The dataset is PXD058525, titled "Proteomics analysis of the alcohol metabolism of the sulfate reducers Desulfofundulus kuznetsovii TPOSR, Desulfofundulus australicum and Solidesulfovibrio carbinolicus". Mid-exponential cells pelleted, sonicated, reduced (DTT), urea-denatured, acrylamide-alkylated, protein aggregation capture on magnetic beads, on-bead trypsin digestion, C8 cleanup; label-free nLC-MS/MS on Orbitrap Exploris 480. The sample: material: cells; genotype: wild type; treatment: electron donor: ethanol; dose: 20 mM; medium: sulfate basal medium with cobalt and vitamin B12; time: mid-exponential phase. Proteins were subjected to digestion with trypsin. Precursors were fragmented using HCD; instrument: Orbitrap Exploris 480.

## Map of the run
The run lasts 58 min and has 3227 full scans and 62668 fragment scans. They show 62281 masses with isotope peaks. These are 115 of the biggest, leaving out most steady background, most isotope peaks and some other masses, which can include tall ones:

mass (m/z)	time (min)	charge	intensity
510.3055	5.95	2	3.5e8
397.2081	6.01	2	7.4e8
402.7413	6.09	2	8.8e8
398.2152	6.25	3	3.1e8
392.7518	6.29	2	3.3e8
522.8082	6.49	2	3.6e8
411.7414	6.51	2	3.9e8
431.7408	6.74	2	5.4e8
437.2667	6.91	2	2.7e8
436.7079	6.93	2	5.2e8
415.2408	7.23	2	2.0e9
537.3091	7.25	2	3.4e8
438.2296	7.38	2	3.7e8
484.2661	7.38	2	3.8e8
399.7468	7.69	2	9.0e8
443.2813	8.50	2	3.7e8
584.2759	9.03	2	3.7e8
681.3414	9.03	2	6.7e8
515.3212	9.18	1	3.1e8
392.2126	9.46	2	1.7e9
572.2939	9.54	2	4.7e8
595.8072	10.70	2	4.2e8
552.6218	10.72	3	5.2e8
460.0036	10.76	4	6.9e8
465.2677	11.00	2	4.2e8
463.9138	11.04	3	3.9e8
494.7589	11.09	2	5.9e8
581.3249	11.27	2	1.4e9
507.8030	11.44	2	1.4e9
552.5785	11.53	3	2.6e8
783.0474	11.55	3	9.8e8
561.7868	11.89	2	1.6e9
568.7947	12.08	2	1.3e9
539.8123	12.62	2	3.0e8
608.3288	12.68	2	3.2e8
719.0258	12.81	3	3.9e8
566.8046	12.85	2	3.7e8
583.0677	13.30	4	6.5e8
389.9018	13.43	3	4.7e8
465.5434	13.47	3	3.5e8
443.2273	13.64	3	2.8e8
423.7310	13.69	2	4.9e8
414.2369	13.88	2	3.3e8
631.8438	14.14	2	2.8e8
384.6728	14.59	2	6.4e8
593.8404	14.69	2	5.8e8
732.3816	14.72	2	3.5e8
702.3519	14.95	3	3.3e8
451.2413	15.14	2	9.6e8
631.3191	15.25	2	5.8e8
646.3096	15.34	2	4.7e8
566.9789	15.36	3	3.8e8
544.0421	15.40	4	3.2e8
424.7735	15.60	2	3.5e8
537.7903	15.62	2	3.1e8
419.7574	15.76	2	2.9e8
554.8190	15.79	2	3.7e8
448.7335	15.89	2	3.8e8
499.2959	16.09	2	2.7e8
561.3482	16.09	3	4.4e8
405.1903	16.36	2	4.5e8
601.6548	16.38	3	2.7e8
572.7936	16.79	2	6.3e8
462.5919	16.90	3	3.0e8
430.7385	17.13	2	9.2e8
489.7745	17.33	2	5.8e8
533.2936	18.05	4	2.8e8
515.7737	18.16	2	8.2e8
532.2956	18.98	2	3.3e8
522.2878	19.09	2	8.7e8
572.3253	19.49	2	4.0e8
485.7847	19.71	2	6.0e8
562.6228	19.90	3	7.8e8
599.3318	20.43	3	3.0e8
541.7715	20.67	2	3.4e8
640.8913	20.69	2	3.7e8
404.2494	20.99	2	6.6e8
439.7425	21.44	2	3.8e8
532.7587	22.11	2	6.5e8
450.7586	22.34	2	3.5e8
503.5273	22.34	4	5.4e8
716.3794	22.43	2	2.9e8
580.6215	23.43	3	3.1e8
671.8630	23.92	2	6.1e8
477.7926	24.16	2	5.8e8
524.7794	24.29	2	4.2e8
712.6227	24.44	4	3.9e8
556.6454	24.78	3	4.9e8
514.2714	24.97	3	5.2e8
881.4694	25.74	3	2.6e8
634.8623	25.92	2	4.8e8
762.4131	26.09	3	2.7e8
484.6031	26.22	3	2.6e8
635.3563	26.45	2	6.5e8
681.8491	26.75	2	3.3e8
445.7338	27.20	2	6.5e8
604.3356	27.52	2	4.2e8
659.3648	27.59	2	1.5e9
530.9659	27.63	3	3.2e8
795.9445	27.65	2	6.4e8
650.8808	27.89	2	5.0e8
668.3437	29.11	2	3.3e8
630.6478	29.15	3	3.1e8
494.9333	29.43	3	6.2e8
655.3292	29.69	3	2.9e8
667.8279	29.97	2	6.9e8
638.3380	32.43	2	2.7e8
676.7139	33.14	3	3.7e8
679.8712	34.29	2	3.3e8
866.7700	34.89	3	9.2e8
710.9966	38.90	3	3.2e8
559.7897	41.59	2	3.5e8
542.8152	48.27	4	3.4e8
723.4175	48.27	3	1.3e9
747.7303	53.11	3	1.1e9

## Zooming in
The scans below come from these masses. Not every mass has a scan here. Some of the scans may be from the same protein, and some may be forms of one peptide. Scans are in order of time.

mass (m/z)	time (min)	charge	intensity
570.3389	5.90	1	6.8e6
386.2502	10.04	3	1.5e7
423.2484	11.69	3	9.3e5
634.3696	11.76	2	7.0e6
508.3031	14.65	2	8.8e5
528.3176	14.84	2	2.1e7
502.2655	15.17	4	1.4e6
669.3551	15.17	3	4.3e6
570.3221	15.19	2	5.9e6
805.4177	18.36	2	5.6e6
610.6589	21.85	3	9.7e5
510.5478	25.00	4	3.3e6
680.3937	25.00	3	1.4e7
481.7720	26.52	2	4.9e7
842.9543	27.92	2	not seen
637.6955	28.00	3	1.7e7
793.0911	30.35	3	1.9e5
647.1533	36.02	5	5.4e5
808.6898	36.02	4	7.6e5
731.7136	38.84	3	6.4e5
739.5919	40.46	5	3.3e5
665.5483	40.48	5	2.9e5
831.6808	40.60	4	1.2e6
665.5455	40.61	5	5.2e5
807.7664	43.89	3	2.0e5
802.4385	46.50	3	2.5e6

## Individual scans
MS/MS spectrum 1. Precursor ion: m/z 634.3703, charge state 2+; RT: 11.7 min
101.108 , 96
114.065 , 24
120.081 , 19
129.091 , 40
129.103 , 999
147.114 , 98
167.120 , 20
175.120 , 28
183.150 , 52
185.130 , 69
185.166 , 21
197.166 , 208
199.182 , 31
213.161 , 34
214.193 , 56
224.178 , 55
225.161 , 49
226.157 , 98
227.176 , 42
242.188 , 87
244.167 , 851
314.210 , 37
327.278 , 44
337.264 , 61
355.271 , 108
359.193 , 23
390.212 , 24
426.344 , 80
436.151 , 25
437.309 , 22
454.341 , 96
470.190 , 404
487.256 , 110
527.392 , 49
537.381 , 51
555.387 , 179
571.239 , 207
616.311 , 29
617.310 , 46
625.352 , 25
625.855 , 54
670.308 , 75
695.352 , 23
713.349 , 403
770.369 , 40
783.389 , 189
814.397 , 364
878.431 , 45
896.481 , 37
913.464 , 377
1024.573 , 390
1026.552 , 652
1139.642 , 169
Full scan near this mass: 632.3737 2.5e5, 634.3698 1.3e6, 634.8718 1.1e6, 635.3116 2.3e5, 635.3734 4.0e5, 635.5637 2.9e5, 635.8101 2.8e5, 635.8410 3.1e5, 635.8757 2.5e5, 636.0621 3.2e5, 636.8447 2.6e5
Possible sequences:
* KIIVTPEAGDPK: 99%
Peak identities:
101.11 a1+
129.10 y1-H2O+
147.11 y1+
185.17 internal IV-CO
199.18 internal II-CO
213.16 internal IV
214.19 a2+
224.18 b2-H2O+
225.16 b2-NH3+
226.16 y2-H2O+
227.18 internal II
242.19 b2+
244.17 y2+
314.21 internal IVT
327.28 a3+
337.26 b3-H2O+
355.27 b3+
359.19 y3+
426.34 a4+
437.31 b4-NH3+
454.34 b4+
470.19 internal PEAGD
487.26 y5+
527.39 a5+
537.38 b5-H2O+
555.39 b5+
625.86 prec-NH3++
713.35 y7+
814.40 y8+
913.46 y9+
1024.57 b10+
1026.55 y10+
1139.64 y11+

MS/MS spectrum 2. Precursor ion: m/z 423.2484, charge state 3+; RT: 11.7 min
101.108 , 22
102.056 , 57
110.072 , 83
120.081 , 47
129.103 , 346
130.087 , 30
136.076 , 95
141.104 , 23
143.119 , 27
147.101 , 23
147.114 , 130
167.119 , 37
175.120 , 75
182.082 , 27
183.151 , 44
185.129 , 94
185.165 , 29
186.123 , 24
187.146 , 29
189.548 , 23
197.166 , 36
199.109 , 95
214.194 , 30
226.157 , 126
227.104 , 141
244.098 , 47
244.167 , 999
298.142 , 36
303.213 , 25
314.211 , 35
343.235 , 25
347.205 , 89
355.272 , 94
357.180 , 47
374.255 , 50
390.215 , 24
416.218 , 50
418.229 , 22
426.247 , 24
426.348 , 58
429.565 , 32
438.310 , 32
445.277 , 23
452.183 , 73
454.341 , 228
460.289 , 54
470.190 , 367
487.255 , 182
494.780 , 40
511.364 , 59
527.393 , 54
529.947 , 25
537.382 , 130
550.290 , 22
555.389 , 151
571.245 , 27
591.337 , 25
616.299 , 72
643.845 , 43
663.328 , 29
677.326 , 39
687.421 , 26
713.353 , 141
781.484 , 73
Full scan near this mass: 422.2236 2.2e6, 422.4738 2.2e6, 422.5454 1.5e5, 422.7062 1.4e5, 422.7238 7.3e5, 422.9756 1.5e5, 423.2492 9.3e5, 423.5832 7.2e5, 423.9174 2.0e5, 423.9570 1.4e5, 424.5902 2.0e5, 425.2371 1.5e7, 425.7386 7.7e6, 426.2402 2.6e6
The same neutral mass as scan 1, in a different charge state and at about the same time. Recurring here: that scan's b3+, b4+, b5+, y1+, y2+, y5+ and y7+.
Possible sequences:
* KIIVTPEAGDPK: 99%
Peak identities:
101.11 a1+
102.06 immonium E
129.10 y1-H2O+
130.09 y1-NH3+
147.11 y1+
199.11 internal TP
214.19 a2+
226.16 y2-H2O+
227.10 internal PE
244.17 y2+
298.14 internal PEA
314.21 internal IVT
355.27 b3+
357.18 y7++
416.22 y4+
426.35 a4+
454.34 b4+
470.19 internal PEAGD
487.26 y5+
527.39 a5+
537.38 b5-H2O+
555.39 b5+
616.30 y6+
713.35 y7+
781.48 b7+

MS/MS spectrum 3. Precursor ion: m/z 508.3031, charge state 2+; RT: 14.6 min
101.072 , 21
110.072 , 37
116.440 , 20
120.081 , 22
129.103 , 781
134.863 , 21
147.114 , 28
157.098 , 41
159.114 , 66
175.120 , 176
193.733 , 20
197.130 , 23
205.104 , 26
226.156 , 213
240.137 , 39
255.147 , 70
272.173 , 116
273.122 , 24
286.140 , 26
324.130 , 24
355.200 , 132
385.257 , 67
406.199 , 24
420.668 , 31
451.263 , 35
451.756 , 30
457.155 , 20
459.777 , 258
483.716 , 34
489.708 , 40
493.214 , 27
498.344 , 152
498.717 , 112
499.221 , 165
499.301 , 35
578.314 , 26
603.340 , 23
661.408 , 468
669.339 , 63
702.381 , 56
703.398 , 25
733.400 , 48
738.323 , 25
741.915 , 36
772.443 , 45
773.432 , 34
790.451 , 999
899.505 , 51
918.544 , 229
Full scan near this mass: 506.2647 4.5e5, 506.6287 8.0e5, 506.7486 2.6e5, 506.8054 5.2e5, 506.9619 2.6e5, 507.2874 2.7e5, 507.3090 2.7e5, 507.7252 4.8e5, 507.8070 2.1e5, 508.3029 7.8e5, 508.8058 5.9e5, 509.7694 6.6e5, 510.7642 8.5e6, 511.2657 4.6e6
Possible sequences:
* PKEYLIPR: 99%
Peak identities:
175.12 y1+
226.16 b2+
255.15 y2-NH3+
272.17 y2+
355.20 b3+
385.26 y3+
406.20 internal EYL
451.26 y7-NH3++
459.78 y7++
498.34 y4+
499.30 prec-H2O++
661.41 y5+
772.44 y6-H2O+
790.45 y6+
918.54 y7+

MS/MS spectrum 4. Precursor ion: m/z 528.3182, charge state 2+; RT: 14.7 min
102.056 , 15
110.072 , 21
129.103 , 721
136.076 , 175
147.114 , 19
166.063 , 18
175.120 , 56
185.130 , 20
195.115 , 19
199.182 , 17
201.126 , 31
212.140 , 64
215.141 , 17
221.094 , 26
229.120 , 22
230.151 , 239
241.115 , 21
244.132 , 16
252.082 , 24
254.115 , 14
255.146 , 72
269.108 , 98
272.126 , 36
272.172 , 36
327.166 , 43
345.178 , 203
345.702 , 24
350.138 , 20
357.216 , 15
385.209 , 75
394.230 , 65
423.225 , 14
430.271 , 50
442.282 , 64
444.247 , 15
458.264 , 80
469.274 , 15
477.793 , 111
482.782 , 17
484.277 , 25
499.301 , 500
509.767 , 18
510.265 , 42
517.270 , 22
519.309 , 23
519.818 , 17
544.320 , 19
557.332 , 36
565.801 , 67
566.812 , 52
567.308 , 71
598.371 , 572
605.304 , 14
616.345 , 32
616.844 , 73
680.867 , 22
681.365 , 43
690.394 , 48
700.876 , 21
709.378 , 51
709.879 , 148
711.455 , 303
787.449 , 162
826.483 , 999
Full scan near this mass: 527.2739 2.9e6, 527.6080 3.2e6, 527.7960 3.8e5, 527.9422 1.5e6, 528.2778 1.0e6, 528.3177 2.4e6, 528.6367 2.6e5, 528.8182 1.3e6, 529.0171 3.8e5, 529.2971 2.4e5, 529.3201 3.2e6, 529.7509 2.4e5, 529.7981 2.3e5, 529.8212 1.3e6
Possible sequences:
* TKDIVGGLPR: 99%
Peak identities:
175.12 y1+
201.13 internal DI-CO
212.14 b2-H2O+
229.12 internal DI
230.15 b2+
244.13 internal KD
255.15 y2-NH3+
272.17 y2+
327.17 b3-H2O+
345.18 b3+
357.22 internal KDI
385.21 internal DIVG
430.27 a4+
442.28 y4+
458.26 b4+
477.79 y9++
499.30 y5+
519.31 prec-H2O++
557.33 b5+
598.37 y6+
711.46 y7+
826.48 y8+

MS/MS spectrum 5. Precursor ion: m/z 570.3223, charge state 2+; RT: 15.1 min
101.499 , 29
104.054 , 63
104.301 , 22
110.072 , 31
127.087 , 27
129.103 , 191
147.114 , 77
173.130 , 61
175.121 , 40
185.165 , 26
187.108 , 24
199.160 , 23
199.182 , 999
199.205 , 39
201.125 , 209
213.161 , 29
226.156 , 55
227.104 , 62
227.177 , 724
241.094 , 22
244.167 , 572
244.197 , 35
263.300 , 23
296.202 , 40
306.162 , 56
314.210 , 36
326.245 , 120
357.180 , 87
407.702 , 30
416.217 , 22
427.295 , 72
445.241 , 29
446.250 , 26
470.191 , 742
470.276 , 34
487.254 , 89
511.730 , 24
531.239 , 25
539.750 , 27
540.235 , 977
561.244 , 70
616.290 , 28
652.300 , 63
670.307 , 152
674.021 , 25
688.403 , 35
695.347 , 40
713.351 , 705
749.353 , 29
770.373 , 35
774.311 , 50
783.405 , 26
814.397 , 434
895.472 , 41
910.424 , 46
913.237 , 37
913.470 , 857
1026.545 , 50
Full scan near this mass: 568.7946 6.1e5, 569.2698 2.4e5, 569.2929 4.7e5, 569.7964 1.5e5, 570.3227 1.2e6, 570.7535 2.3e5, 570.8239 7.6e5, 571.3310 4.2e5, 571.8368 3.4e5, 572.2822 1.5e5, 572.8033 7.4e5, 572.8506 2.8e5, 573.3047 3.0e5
Compared with scan 2, the neutral mass is about 128.09 Da lighter. The peaks in common include scan 2's y1+, y2+, y4+, y5+, y6+, y7+ and y7++. Moved by the same mass: scan 2's b3+ to 227.18 (b2+ here), b4+ to 326.25 (b3+ here), b5+ to 427.30 (b4+ here).
Possible sequences:
* IIVTPEAGDPK: 99%
Peak identities:
129.10 y1-H2O+
147.11 y1+
173.13 internal VT-CO
185.17 internal IV-CO
199.18 a2+
201.13 internal VT
213.16 internal IV
226.16 y2-H2O+
227.10 internal PE
227.18 b2+
244.17 y2+
314.21 internal IVT
326.25 b3+
357.18 y7++
407.70 y8++
416.22 y4+
427.30 b4+
470.19 internal PEAGD
487.25 y5+
616.29 y6+
695.35 y7-H2O+
713.35 y7+
814.40 y8+
895.47 y9-H2O+
913.47 y9+
1026.55 y10+

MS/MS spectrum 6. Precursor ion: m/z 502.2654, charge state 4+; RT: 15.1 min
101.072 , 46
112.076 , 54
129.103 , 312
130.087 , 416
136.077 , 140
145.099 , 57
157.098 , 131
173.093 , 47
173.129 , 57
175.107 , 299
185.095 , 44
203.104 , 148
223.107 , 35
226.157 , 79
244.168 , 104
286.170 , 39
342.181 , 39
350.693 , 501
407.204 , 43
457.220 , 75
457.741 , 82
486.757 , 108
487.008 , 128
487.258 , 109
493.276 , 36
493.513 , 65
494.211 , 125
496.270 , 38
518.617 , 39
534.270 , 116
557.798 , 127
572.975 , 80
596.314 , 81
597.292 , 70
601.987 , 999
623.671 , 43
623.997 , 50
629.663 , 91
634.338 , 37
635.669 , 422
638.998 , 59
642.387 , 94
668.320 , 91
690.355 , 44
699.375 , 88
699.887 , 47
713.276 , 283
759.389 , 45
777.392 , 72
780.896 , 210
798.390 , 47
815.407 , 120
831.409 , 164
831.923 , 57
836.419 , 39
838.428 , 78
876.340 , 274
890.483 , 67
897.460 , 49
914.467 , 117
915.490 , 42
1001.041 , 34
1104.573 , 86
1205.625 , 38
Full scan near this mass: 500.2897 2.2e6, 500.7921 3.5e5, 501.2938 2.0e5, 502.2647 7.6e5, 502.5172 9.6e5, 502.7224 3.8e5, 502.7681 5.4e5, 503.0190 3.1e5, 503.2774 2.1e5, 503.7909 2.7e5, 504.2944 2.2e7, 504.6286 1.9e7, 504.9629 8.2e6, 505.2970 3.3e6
Possible sequences:
* TTSYRPSVSIVDERGNPK: 99%
Peak identities:
129.10 y1-H2O+
130.09 y1-NH3+
136.08 immonium Y
175.11 a2+
185.10 b2-H2O+
203.10 b2+
226.16 y2-H2O+
244.17 y2+
286.17 y5++
342.18 y6-NH3++
350.69 y6++
407.20 internal SYR
457.22 internal ERGN
457.74 y8++
518.62 y14+++
557.80 y10++
572.98 y15+++
601.99 y16+++
635.67 y17+++
699.38 y13++
815.41 y7+
914.47 y8+

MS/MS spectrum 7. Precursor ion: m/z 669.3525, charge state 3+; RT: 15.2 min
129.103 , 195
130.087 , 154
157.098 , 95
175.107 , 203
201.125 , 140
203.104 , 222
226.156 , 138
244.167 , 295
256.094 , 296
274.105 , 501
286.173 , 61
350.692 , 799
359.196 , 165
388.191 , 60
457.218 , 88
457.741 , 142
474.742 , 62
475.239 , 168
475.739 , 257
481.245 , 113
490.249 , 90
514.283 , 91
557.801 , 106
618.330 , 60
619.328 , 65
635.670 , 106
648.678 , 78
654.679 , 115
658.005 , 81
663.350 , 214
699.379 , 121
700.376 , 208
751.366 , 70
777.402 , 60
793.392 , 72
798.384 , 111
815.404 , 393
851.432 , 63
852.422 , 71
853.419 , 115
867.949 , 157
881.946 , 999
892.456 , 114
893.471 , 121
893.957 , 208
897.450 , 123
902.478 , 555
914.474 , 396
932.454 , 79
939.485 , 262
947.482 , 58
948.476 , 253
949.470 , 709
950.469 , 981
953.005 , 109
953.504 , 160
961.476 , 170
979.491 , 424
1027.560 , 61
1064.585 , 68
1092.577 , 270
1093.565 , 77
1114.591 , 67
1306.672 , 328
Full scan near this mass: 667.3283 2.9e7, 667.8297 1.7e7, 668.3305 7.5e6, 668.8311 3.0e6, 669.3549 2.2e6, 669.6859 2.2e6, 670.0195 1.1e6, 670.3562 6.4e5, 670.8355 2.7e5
The same neutral mass as scan 6, in a different charge state and at about the same time. Recurring here: that scan's y5++, y6++, y7+, y8+, y8++, y10++, y13++ and y17+++.
Possible sequences:
* TTSYRPSVSIVDERGNPK: 99%
Peak identities:
129.10 y1-H2O+
130.09 y1-NH3+
175.11 a2+
201.13 internal SI
203.10 b2+
226.16 y2-H2O+
244.17 y2+
286.17 y5++
350.69 y6++
388.19 b7-H2O++
457.22 internal ERGN
457.74 y8++
481.25 b9-H2O++
490.25 b9++
514.28 y9++
557.80 y10++
635.67 y17+++
663.35 prec-H2O+++
699.38 y13++
700.38 y6+
793.39 b7+
798.38 y7-NH3+
815.40 y7+
881.95 b16++
892.46 b8+
893.47 y16-H2O++
893.96 y16-NH3++
897.45 y8-NH3+
902.48 y16++
914.47 y8+
953.01 y17++
953.50 y17++ isotope
961.48 b9-H2O+
979.49 b9+
1027.56 y9+
1064.59 a10+
1092.58 b10+
1114.59 y10+
1306.67 b12+

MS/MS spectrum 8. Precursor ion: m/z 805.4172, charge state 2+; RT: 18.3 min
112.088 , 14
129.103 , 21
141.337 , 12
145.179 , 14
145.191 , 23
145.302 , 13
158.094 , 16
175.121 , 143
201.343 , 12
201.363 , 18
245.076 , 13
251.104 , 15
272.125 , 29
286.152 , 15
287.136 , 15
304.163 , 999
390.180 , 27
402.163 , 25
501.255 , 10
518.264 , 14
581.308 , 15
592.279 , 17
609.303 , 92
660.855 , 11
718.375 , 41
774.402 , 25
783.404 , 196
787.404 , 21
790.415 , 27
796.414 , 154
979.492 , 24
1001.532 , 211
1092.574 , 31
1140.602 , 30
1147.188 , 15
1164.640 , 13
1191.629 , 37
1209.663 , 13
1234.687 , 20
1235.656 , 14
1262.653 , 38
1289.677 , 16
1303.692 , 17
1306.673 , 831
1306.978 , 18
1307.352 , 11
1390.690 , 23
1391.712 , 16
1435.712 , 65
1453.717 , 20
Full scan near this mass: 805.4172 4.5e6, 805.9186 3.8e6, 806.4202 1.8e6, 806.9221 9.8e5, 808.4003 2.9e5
Against scan 7, the neutral mass is about 396.22 Da lighter. Shared peaks include that scan's b9+, b10+ and b12+. Moved by the same mass: scan 7's y6+ to 304.16 (y2+ here), y8+ to 518.26 (y4+ here), y10+ to 718.38 (y6+ here).
Possible sequences:
* TTSYRPSVSIVDER: 99%
Peak identities:
112.09 immonium R-NH3
158.09 y1-NH3+
175.12 y1+
251.10 internal SY
272.13 b3-H2O+
286.15 y2-H2O+
287.14 y2-NH3+
304.16 y2+
402.16 y3-NH3+
518.26 y4+
581.31 a5+
592.28 b5-NH3+
609.30 b5+
660.86 y11++
718.38 y6+
796.41 prec-H2O++
979.49 b9+
1001.53 y9+
1092.57 b10+
1140.60 y10-NH3+
1191.63 b11+
1306.67 b12+
1390.69 y12-NH3+
1435.71 b13+

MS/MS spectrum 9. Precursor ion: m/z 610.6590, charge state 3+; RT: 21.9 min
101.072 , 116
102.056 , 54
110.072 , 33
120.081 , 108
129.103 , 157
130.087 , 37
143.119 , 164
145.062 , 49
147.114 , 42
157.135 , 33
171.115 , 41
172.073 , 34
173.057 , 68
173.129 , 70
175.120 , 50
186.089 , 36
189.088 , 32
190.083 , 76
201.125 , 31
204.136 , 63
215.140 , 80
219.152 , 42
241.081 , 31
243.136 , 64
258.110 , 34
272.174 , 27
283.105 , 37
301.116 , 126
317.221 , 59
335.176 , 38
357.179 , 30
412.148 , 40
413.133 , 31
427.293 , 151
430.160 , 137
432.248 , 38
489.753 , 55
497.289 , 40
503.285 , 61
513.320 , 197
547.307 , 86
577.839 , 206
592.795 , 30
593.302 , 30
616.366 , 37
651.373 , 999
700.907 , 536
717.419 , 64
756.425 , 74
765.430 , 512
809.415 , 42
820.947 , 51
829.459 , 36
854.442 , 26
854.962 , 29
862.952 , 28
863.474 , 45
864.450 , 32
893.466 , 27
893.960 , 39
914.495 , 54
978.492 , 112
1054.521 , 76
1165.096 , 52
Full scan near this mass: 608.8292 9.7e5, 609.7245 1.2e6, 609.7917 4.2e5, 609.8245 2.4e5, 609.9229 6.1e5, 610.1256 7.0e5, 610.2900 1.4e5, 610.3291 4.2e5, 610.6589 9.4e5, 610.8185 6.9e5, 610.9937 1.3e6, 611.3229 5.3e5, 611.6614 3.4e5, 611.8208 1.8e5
Possible sequences:
* DGQEVFEGDIIARKPR: 99%
Peak identities:
101.07 immonium Q
102.06 immonium E
120.08 immonium F
145.06 a2+
173.06 b2+
175.12 y1+
186.09 internal GQ
258.11 internal QE
272.17 y2+
283.11 b3-H2O+
301.12 b3+
412.15 b4-H2O+
413.13 b4-NH3+
427.29 y7++
430.16 b4+
513.32 y9++
577.84 y10++
651.37 y11++
700.91 y12++
756.43 y13-H2O++
765.43 y13++
820.95 y14-NH3++
829.46 y14++
Probably mixed in: LENM(+15.99)TLADLGK, charge 2, m/z 610.82; its peaks: y1+ 147.11, y2+ 204.14, b2+ 243.14, y3+ 317.22, b3+ 357.18, y4+ 432.25, y5+ 503.29, y6+ 616.37, y7+ 717.42, y8+ 864.45, y9+ 978.49

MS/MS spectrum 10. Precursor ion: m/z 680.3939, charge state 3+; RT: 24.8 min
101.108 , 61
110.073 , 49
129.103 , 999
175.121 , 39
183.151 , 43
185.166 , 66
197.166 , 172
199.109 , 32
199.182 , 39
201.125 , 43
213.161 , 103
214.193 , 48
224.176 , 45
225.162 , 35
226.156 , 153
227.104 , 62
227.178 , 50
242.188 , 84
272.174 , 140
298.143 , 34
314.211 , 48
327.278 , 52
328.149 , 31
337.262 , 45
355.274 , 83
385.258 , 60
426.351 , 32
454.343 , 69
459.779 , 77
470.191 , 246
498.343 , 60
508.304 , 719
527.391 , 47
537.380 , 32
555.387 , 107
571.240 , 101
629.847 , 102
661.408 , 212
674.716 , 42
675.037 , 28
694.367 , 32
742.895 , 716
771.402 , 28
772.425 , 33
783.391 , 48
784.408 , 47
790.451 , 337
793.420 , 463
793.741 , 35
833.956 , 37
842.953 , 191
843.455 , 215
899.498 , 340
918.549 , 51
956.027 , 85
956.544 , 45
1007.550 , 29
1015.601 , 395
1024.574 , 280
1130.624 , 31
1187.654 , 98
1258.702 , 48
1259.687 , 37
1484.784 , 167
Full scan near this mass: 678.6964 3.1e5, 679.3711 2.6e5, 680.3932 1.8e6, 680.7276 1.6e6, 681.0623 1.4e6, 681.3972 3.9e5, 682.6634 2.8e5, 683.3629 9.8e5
Relative to scan 1, the neutral mass is about 771.43 Da heavier. Shared peaks include that scan's b2+, b3+, b4+, b5+ and b10+. Shifted by that mass: scan 1's y1+ to 918.55 (y7+ here), y2+ to 1015.60 (y8+ here), y3+ to 1130.62 (y9+ here), y5+ to 1258.70 (y11+ here), y7+ to 1484.78 (y13+ here).
Possible sequences:
* KIIVTPEAGDPKEYLIPR: 99%
Peak identities:
101.11 a1+
175.12 y1+
185.17 internal IV-CO
199.11 internal TP
199.18 internal II-CO
201.13 internal VT
213.16 internal IV
214.19 a2+
224.18 b2-H2O+
225.16 b2-NH3+
226.16 internal PK
227.10 internal PE
227.18 internal II
242.19 b2+
272.17 y2+
298.14 internal PEA
314.21 internal IVT
327.28 a3+
337.26 b3-H2O+
355.27 b3+
385.26 y3+
454.34 b4+
459.78 y7++
470.19 internal PEAGD
498.34 y4+
508.30 y8++
537.38 b5-H2O+
555.39 b5+
629.85 y11++
661.41 y5+
674.72 prec-NH3+++
694.37 y12++
742.90 y13++
784.41 y14-H2O++
790.45 y6+
793.42 y14++
833.96 y15-H2O++
842.95 y15++
843.46 y15++ isotope
899.50 y16++
918.55 y7+
1007.55 b10-NH3+
1015.60 y8+
1024.57 b10+
1130.62 y9+
1187.65 y10+
1258.70 y11+
1484.78 y13+

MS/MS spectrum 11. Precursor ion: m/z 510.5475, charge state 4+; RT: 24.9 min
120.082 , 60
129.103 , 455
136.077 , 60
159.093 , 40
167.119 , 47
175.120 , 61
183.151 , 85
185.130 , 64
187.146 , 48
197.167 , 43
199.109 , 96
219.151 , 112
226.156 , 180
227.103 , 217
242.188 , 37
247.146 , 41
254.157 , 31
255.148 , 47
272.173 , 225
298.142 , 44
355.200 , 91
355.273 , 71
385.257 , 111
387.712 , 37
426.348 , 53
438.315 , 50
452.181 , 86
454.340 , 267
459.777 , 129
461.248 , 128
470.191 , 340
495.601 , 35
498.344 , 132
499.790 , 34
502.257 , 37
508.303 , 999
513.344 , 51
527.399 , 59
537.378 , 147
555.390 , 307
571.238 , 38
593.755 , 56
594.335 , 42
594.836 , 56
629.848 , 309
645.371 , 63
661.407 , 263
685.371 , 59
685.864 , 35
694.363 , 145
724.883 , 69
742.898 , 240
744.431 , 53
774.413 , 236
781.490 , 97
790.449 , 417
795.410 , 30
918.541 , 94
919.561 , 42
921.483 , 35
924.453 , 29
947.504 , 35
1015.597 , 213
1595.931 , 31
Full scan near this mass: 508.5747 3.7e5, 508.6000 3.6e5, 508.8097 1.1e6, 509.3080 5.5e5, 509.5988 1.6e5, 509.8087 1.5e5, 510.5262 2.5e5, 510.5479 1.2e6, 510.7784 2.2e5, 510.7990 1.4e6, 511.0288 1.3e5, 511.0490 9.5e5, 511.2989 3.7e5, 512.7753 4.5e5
Same neutral mass as scan 10, at another charge and at about the same time. The peaks in common include scan 10's y6+, y7+, y7++, y8+, y8++, y11++, y12++ and y13++.
Possible sequences:
* KIIVTPEAGDPKEYLIPR: 99%
Peak identities:
136.08 immonium Y
175.12 y1+
199.11 internal TP
226.16 internal PK
227.10 internal PE
242.19 b2+
255.15 y2-NH3+
272.17 y2+
298.14 internal PEA
355.20 internal PKE
355.27 b3+
385.26 y3+
426.35 a4+
454.34 b4+
459.78 y7++
470.19 internal PEAGD
495.60 y13+++
498.34 y4+
499.79 y8-NH3++
508.30 y8++
537.38 b5-H2O+
555.39 b5+
594.34 y10++
594.84 y10++ isotope
629.85 y11++
661.41 y5+
685.37 y12-H2O++
685.86 y12-NH3++
694.36 y12++
742.90 y13++
744.43 internal PKEYLI
781.49 b7+
790.45 y6+
918.54 y7+
1015.60 y8+

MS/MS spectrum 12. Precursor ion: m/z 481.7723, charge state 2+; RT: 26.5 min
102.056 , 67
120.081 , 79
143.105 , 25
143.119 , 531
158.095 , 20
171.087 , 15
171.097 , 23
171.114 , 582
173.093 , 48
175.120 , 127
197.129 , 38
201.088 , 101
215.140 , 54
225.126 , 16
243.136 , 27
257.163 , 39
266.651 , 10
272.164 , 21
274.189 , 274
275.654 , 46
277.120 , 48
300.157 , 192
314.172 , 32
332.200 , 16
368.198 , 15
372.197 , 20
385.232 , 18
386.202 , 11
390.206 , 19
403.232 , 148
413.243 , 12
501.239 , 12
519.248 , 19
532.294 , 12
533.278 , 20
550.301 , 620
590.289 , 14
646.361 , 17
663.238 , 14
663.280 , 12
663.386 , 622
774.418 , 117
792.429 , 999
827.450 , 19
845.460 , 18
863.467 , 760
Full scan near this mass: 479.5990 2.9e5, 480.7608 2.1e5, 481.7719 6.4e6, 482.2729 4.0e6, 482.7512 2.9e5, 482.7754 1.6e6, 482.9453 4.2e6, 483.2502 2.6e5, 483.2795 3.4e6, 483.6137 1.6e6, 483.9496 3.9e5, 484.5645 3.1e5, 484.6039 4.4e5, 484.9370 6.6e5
Possible sequences:
* VAELFEVR: 99%
Peak identities:
102.06 immonium E
120.08 immonium F
143.12 a2+
158.10 y1-NH3+
171.11 b2+
173.09 internal AE-CO
175.12 y1+
201.09 internal AE
215.14 internal EL-CO
225.13 internal EL-H2O
243.14 internal EL
257.16 y2-NH3+
266.65 y4-H2O++
272.16 a3+
274.19 y2+
275.65 y4++
277.12 internal FE
300.16 b3+
314.17 internal AEL
332.20 y5++
386.20 y3-NH3+
390.21 internal ELF
403.23 y3+
413.24 b4+
519.25 internal ELFE
532.29 y4-H2O+
533.28 y4-NH3+
550.30 y4+
646.36 y5-NH3+
663.39 y5+
774.42 y6-H2O+
792.43 y6+
845.46 y7-H2O+
863.47 y7+

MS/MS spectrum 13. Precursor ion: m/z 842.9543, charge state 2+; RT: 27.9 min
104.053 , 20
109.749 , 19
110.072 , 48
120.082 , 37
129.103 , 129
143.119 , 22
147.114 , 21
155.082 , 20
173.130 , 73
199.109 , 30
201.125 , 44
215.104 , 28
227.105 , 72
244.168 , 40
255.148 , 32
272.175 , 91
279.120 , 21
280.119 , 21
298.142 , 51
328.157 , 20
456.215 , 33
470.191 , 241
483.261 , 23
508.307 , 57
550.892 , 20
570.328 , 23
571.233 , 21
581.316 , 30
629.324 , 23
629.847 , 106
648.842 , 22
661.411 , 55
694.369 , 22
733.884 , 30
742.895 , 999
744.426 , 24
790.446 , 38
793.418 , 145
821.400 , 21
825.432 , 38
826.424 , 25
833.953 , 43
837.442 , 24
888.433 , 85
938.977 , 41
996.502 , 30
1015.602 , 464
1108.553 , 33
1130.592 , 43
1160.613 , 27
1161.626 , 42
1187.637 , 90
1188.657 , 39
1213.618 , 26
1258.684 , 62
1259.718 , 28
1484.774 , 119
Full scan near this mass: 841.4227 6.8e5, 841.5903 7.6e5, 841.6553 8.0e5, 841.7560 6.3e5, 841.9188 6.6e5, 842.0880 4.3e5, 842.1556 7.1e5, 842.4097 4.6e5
Relative to scan 10, this peptide measures about 354.27 Da lighter. Recurring here: that scan's y8++, y10+, y11+, y11++, y12++, y13+, y13++ and y14++. Moved by the same mass: that scan's b5+ to 201.13 (b2+ here).
Possible sequences:
* VTPEAGDPKEYLIPR: 99%
Peak identities:
173.13 a2+
199.11 internal TP
201.13 b2+
227.11 internal PE
255.15 y2-NH3+
272.18 y2+
298.14 internal PEA
470.19 internal PEAGD
508.31 y8++
629.85 y11++
661.41 y5+
694.37 y12++
733.88 y13-H2O++
742.90 y13++
790.45 y6+
793.42 y14++
833.95 prec-H2O++
1015.60 y8+
1187.64 y10+
1258.68 y11+
1484.77 y13+

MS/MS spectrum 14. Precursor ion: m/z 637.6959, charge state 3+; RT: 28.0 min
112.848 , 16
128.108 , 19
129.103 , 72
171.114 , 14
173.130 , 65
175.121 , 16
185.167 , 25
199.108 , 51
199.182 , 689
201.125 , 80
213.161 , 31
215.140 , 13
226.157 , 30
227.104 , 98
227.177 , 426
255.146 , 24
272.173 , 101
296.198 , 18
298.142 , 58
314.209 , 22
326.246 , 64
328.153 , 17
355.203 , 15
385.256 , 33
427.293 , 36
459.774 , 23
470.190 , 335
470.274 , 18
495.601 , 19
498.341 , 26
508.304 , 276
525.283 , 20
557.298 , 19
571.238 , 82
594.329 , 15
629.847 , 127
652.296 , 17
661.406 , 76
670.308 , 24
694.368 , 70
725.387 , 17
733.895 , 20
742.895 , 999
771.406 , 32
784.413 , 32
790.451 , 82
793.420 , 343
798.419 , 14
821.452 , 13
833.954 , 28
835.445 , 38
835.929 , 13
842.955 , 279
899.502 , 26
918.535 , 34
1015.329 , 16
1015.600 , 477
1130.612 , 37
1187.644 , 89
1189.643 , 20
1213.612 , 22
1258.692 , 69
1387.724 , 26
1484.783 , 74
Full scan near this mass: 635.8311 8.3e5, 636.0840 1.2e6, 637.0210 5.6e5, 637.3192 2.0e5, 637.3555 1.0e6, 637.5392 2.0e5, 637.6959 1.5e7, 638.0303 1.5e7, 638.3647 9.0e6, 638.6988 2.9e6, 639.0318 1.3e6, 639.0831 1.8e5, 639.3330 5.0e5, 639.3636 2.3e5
Compared with scan 10, this peptide measures about 128.09 Da lighter. Shared peaks include that scan's y11+, y11++, y12++, y13+, y13++, y14++, y15++ and y16++. Shifted by that mass: scan 10's b3+ to 227.18 (b2+ here), b4+ to 326.25 (b3+ here), b5+ to 427.29 (b4+ here).
Possible sequences:
* IIVTPEAGDPKEYLIPR: 99%
Peak identities:
171.11 internal TP-CO
173.13 internal VT-CO
175.12 y1+
185.17 internal IV-CO
199.11 internal TP
199.18 a2+
201.13 internal VT
213.16 internal IV
226.16 internal PK
227.10 internal PE
227.18 b2+
255.15 y2-NH3+
272.17 y2+
296.20 internal IVT-H2O
298.14 internal PEA
314.21 internal IVT
326.25 b3+
328.15 internal TPE
385.26 y3+
427.29 b4+
459.77 y7++
470.19 internal PEAGD
498.34 y4+
508.30 y8++
594.33 y10++
629.85 y11++
661.41 y5+
694.37 y12++
733.90 y13-H2O++
742.90 y13++
784.41 y14-H2O++
790.45 y6+
793.42 y14++
833.95 y15-H2O++
842.96 y15++
899.50 y16++
1015.60 y8+
1187.64 y10+
1258.69 y11+
1387.72 y12+
1484.78 y13+

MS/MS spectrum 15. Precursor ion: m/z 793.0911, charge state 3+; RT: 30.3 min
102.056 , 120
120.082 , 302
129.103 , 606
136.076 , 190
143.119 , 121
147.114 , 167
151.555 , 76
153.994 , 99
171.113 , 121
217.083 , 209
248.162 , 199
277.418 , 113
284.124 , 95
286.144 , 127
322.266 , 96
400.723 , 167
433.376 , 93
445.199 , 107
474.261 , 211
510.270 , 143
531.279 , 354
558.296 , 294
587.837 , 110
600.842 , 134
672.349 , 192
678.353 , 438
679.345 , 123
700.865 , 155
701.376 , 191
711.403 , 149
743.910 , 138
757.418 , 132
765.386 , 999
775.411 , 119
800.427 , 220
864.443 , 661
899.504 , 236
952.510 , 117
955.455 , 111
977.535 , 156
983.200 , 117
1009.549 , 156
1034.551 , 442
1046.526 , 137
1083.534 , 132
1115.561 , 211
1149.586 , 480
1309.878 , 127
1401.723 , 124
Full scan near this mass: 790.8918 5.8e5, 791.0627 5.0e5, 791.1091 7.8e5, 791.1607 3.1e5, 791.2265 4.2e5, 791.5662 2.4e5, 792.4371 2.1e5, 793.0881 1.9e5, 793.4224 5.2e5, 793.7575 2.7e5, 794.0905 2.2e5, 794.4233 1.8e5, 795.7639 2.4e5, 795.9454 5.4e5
Possible sequences:
* KPKEM(+15.99)AVVSEIDGLVSFGPETK: 99%
Peak identities:
102.06 immonium E
120.08 immonium F
129.10 y1-H2O+
143.12 internal AV-CO
147.11 y1+
171.11 internal AV
217.08 internal SE
248.16 y2+
284.12 internal GPE
400.72 b7++
474.26 y4+
531.28 y5+
558.30 b10++
672.35 b12++
678.35 y6+
700.87 b13++
701.38 b6+
757.42 b14++
765.39 y7+
800.43 b7+
864.44 y8+
899.50 b8+
952.51 b18++
977.54 y9+
1034.55 y10+
1115.56 b10+
1149.59 y11+

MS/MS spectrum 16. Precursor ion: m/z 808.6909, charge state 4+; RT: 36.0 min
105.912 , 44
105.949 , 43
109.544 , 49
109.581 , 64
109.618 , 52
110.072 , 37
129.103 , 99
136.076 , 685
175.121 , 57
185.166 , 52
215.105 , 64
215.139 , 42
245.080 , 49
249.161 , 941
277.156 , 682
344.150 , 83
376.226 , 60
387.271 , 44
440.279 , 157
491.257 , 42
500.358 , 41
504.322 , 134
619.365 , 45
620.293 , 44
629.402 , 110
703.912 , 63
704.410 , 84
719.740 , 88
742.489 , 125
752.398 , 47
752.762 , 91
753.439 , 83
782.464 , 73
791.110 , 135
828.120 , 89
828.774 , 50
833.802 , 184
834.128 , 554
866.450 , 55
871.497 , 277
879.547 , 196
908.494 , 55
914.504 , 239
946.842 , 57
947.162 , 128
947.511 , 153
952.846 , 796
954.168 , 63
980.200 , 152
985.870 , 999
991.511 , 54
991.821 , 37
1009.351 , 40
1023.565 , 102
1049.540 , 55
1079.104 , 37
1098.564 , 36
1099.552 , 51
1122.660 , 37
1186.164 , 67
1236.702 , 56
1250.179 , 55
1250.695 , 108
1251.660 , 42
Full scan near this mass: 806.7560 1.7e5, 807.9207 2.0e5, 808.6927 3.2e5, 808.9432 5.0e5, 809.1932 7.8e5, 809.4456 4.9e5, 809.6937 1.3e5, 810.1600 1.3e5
Possible sequences:
* YLVDEIQDVYRFQGVGINDKHIEIIVR: 99%
Peak identities:
110.07 immonium H
136.08 immonium Y
175.12 y1+
215.11 internal VD
245.08 internal DE
249.16 a2+
277.16 b2+
344.15 internal VDE
376.23 b3+
387.27 y3+
440.28 y7++
491.26 b4+
500.36 y4+
504.32 y8++
620.29 b5+
629.40 y5+
703.91 y12++
704.41 y12++ isotope
719.74 y18+++
742.49 y6+
752.76 y19+++
753.44 y13++
791.11 y20+++
833.80 y21+++
871.50 y22+++
879.55 y7+
914.50 y23+++
952.85 y24+++
985.87 y25+++
1023.57 y26+++
1079.10 y18++
1122.66 y9+
1186.16 y20++
1236.70 y10+
1250.18 y21++

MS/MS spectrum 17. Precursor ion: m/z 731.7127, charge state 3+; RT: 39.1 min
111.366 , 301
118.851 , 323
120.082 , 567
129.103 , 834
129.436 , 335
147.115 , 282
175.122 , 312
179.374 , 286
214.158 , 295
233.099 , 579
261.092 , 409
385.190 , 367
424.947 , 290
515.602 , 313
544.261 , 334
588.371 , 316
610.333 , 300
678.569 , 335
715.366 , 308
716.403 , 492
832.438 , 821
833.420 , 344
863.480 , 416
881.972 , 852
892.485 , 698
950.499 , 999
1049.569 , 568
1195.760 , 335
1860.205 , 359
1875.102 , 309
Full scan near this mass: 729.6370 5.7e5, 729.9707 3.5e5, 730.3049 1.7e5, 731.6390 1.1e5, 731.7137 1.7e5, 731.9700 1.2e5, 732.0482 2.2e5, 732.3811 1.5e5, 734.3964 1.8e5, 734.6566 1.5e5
Possible sequences:
* EMAVVSEIDGLVSFGPETKGK: 90%
Peak identities:
120.08 immonium F
129.10 y1-H2O+
147.12 y1+
233.10 a2+
261.09 b2+
610.33 y12++
716.40 y7+
832.44 y16++
863.48 y8+
881.97 y17++
950.50 y9+
1049.57 y10+

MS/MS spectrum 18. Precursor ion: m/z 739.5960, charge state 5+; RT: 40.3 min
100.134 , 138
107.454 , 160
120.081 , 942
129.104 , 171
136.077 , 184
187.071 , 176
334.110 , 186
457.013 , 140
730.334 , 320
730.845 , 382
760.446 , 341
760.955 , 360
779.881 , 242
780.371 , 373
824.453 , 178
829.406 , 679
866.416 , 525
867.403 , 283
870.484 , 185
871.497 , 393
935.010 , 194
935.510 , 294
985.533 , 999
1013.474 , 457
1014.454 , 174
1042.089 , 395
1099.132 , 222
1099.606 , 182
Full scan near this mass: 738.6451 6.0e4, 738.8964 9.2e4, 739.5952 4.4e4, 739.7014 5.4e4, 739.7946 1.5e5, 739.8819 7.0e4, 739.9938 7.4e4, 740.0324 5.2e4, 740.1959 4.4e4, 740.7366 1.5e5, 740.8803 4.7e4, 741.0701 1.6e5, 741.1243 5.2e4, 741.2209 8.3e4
Possible sequences:
* HVTVQEGDFVEAGELLTEGYPELHDILKIKGEK: 60%
Peak identities:
120.08 immonium F
129.10 y1-H2O+
136.08 immonium Y
187.07 internal EG
760.45 y13++
866.42 b8+
870.48 y15++
935.01 y16++
935.51 y16++ isotope
985.53 y17++
1013.47 b9+
1042.09 y18++

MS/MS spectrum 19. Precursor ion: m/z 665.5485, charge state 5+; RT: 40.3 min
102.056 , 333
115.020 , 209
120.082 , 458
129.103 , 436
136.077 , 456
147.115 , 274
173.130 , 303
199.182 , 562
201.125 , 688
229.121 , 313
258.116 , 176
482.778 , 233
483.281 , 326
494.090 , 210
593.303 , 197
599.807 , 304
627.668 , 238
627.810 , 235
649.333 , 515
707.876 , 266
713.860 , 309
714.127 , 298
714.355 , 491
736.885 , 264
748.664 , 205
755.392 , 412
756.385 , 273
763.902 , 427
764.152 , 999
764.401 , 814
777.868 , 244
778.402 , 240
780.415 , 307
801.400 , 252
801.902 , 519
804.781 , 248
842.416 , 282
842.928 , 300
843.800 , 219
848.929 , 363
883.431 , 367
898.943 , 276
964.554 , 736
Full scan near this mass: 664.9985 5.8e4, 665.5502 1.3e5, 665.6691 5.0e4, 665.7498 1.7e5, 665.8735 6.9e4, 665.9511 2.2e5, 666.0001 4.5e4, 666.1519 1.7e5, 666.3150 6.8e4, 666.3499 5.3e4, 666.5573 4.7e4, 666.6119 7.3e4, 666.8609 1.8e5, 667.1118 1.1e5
Possible sequences:
* GKHVTVQEGDFVEAGELLTEGYPELHDILK: 90%
Peak identities:
102.06 immonium E
120.08 immonium F
129.10 y1-H2O+
136.08 immonium Y
147.12 y1+
482.78 y8++
599.81 b11++
649.33 b12++
707.88 y12++
713.86 b13++
755.39 y13-H2O++
764.40 y13++
777.87 b15++
842.42 b16++
898.94 b17++
964.55 y8+

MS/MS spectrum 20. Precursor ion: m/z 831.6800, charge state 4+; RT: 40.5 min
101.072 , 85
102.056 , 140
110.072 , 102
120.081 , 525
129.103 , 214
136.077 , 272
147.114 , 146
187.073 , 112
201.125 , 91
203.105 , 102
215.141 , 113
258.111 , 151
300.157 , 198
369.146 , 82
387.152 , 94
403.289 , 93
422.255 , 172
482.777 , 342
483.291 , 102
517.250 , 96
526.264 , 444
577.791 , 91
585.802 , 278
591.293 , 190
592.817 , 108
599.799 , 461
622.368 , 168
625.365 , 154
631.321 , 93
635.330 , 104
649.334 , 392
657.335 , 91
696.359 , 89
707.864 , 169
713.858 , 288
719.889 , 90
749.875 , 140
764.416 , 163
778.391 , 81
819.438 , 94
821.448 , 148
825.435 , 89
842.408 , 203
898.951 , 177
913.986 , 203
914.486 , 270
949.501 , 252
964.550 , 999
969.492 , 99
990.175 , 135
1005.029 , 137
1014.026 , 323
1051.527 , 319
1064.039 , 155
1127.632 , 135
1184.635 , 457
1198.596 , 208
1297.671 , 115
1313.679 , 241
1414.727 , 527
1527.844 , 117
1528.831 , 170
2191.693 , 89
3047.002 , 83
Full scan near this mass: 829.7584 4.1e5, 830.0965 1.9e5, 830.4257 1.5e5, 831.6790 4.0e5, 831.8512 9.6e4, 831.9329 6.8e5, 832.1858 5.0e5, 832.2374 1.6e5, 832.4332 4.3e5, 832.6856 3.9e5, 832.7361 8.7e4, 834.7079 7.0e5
The same neutral mass as scan 19, in a different charge state and at about the same time. The peaks in common include that scan's b13++, b16++, b17++, y1+, y8+, y8++, y12++ and y13++.
Possible sequences:
* GKHVTVQEGDFVEAGELLTEGYPELHDILK: 99%
Peak identities:
101.07 immonium Q
102.06 immonium E
110.07 immonium H
120.08 immonium F
129.10 y1-H2O+
136.08 immonium Y
147.11 y1+
187.07 internal EG
201.13 internal VT
215.14 internal LT
258.11 internal QE
300.16 internal VEA
387.15 internal EAGE
422.26 b4+
482.78 y8++
517.25 b10-H2O++
526.26 b10++
591.29 b11-NH3++
592.82 y10++
599.80 b11++
622.37 b6+
625.37 y5+
649.33 b12++
657.34 y11++
707.86 y12++
713.86 b13++
764.42 y13++
842.41 b16++
898.95 b17++
913.99 y16++
914.49 y16++ isotope
949.50 y17++
964.55 y8+
1005.03 y18-H2O++
1014.03 y18++
1051.53 b10+
1127.63 y9+
1184.64 y10+
1198.60 b11+
1297.67 b12+
1313.68 y11+
1414.73 y12+

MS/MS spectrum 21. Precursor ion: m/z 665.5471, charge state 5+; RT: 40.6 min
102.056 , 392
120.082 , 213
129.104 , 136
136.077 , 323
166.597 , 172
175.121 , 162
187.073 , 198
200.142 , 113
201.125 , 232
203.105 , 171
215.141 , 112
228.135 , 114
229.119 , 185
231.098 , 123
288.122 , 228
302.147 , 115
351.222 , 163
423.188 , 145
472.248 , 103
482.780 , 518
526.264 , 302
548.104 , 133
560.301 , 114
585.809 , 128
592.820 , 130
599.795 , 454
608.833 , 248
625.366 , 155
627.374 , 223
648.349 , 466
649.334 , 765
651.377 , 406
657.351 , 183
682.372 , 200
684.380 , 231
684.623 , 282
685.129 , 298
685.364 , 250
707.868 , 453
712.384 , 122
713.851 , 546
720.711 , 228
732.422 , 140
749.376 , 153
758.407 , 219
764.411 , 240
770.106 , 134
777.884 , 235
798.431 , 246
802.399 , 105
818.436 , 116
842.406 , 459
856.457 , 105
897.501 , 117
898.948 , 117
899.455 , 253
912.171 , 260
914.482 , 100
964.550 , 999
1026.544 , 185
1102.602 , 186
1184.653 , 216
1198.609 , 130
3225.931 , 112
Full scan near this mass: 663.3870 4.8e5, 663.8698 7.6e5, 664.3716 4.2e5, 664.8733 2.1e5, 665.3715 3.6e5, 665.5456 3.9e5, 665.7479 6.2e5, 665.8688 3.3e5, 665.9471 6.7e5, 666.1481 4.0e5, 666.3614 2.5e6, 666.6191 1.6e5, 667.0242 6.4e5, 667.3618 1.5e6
Same precursor as scan 19 and at about the same time. Recurring here: scan 19's b13++, b15++, b16++, b17++, y8+, y8++, y12++ and y13++.
Possible sequences:
* GKHVTVQEGDFVEAGELLTEGYPELHDILK: 90%
Peak identities:
102.06 immonium E
120.08 immonium F
129.10 y1-H2O+
136.08 immonium Y
187.07 internal EG
200.14 internal VQ-CO
201.13 internal VT
203.11 internal TE-CO
215.14 internal LT
228.14 internal VQ
229.12 internal VE
231.10 internal TE
288.12 internal TEG
472.25 y12+++
482.78 y8++
526.26 b10++
592.82 y10++
599.80 b11++
625.37 y5+
649.33 b12++
707.87 y12++
713.85 b13++
732.42 b7-H2O+
749.38 b14++
764.41 y13++
777.88 b15++
842.41 b16++
898.95 b17++
964.55 y8+

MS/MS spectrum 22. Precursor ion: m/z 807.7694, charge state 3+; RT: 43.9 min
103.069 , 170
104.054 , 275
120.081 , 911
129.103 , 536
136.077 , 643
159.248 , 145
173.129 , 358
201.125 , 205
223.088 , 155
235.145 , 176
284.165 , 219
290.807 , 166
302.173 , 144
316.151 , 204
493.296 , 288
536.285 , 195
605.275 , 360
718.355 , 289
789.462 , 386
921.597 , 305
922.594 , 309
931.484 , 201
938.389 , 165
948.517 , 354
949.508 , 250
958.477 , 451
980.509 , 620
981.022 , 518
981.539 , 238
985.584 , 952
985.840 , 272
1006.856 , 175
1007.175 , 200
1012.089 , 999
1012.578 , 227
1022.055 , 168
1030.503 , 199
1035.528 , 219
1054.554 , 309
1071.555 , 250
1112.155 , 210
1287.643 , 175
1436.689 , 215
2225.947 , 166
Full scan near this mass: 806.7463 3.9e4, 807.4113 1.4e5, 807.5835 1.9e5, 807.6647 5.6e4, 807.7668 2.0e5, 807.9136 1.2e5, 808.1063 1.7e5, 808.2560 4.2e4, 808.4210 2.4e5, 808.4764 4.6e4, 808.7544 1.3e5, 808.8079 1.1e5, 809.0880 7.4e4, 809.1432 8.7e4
Possible sequences:
* YRPGTNTPAIFSMPVGAILM(+15.99)LR: 60%
Peak identities:
104.05 immonium M
120.08 immonium F
136.08 immonium Y
493.30 y9++
536.29 b10++
789.46 y7+
958.48 b9+
985.58 y9+
1071.56 b10+
1287.64 b12-H2O+
1436.69 b13+

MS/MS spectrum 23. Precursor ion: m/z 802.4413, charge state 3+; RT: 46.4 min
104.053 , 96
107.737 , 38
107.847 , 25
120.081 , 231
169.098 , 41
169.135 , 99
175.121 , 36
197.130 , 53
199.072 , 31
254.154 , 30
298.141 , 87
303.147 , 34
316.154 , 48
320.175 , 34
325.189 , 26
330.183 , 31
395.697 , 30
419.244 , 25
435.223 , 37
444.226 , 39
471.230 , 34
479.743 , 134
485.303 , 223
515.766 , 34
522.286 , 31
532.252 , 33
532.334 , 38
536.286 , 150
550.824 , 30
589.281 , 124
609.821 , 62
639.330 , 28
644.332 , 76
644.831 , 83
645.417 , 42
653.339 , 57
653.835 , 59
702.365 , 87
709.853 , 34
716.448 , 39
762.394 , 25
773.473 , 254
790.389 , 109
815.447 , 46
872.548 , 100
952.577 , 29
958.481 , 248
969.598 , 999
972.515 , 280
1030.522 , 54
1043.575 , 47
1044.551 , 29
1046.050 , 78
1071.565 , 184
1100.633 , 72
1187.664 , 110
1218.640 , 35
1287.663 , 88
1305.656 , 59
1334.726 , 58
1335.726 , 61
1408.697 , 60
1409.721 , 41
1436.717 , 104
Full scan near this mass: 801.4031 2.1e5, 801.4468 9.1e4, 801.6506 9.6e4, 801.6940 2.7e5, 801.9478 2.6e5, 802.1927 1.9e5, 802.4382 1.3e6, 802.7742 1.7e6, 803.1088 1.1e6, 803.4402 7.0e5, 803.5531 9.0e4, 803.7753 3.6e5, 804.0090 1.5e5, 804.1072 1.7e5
Possible sequences:
* YRPGTNTPAIFSMPVGAILMLR: 99%
Peak identities:
104.05 immonium M
120.08 immonium F
169.10 internal PA
169.14 internal PV-CO
175.12 y1+
197.13 internal PV
254.15 internal PVG
303.15 b2-NH3+
320.18 b2+
325.19 internal PVGA
395.70 b7++
419.24 y3+
435.22 b8-H2O++
444.23 b8++
471.23 b9-NH3++
479.74 b9++
485.30 y9++
532.33 y4+
536.29 b10++
550.82 y10++
609.82 b11++
644.33 b12-H2O++
644.83 b12-NH3++
645.42 y5+
653.34 b12++
653.84 b12++ isotope
709.85 b13-H2O++
716.45 y6+
762.39 a7+
773.47 y7+
790.39 b7+
872.55 y8+
952.58 y9-NH3+
958.48 b9+
969.60 y9+
1043.58 y20++
1071.57 b10+
1100.63 y10+
1187.66 y11+
1218.64 b11+
1287.66 b12-H2O+
1305.66 b12+
1334.73 y12+
1335.73 y12+ isotope
1436.72 b13+
Probably mixed in: ESVFPFNRFPGVDVLLGPEMR, charge 3, m/z 802.75; its peaks: b3+ 316.15, y5+ 589.28, y6+ 702.37, y7+ 815.45

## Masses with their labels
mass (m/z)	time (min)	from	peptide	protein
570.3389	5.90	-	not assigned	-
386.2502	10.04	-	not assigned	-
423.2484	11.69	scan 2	KIIVTPEAGDPK	rpoC
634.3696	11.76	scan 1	KIIVTPEAGDPK	rpoC
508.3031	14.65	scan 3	PKEYLIPR	rpoC
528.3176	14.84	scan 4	TKDIVGGLPR	rpoC
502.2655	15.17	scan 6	TTSYRPSVSIVDERGNPK	rpoC
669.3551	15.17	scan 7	TTSYRPSVSIVDERGNPK	rpoC
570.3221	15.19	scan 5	IIVTPEAGDPK	rpoC
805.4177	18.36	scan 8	TTSYRPSVSIVDER	rpoC
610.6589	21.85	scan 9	DGQEVFEGDIIARKPR	rpoC
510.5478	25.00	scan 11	KIIVTPEAGDPKEYLIPR	rpoC
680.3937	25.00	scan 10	KIIVTPEAGDPKEYLIPR	rpoC
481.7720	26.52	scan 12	VAELFEVR	rpoC
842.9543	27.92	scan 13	VTPEAGDPKEYLIPR	rpoC
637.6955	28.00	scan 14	IIVTPEAGDPKEYLIPR	rpoC
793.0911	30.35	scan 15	KPKEM(+15.99)AVVSEIDGLVSFGPETK	rpoC
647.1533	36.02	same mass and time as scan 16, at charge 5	YLVDEIQDVYRFQGVGINDKHIEIIVR	rpoC
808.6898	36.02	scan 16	YLVDEIQDVYRFQGVGINDKHIEIIVR	rpoC
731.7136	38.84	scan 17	EMAVVSEIDGLVSFGPETKGK	rpoC
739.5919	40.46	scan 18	HVTVQEGDFVEAGELLTEGYPELHDILKIKGEK (uncertain)	rpoC, if the peptide is right
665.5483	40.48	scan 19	GKHVTVQEGDFVEAGELLTEGYPELHDILK	rpoC
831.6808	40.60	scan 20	GKHVTVQEGDFVEAGELLTEGYPELHDILK	rpoC
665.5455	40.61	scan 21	GKHVTVQEGDFVEAGELLTEGYPELHDILK	rpoC
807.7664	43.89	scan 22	YRPGTNTPAIFSMPVGAILM(+15.99)LR (uncertain)	rpoC, if the peptide is right
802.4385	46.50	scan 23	YRPGTNTPAIFSMPVGAILMLR	rpoC

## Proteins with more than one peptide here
- Scans 1, 2, 3, 4, 5, 6, 7, 8, 9, 10, 11, 12, 13, 14, 15, 16, 17, 19, 20, 21 and 23: 16 peptides of DNA-directed RNA polymerase subunit beta' (rpoC, A0A4P6HIE3, Solidesulfovibrio carbinolicus). These scans cover residues 1061-1116, 1121-1162, 1164-1211 and 1221-1247 of its 1388 residues. Scans 18 and 22 may belong here too.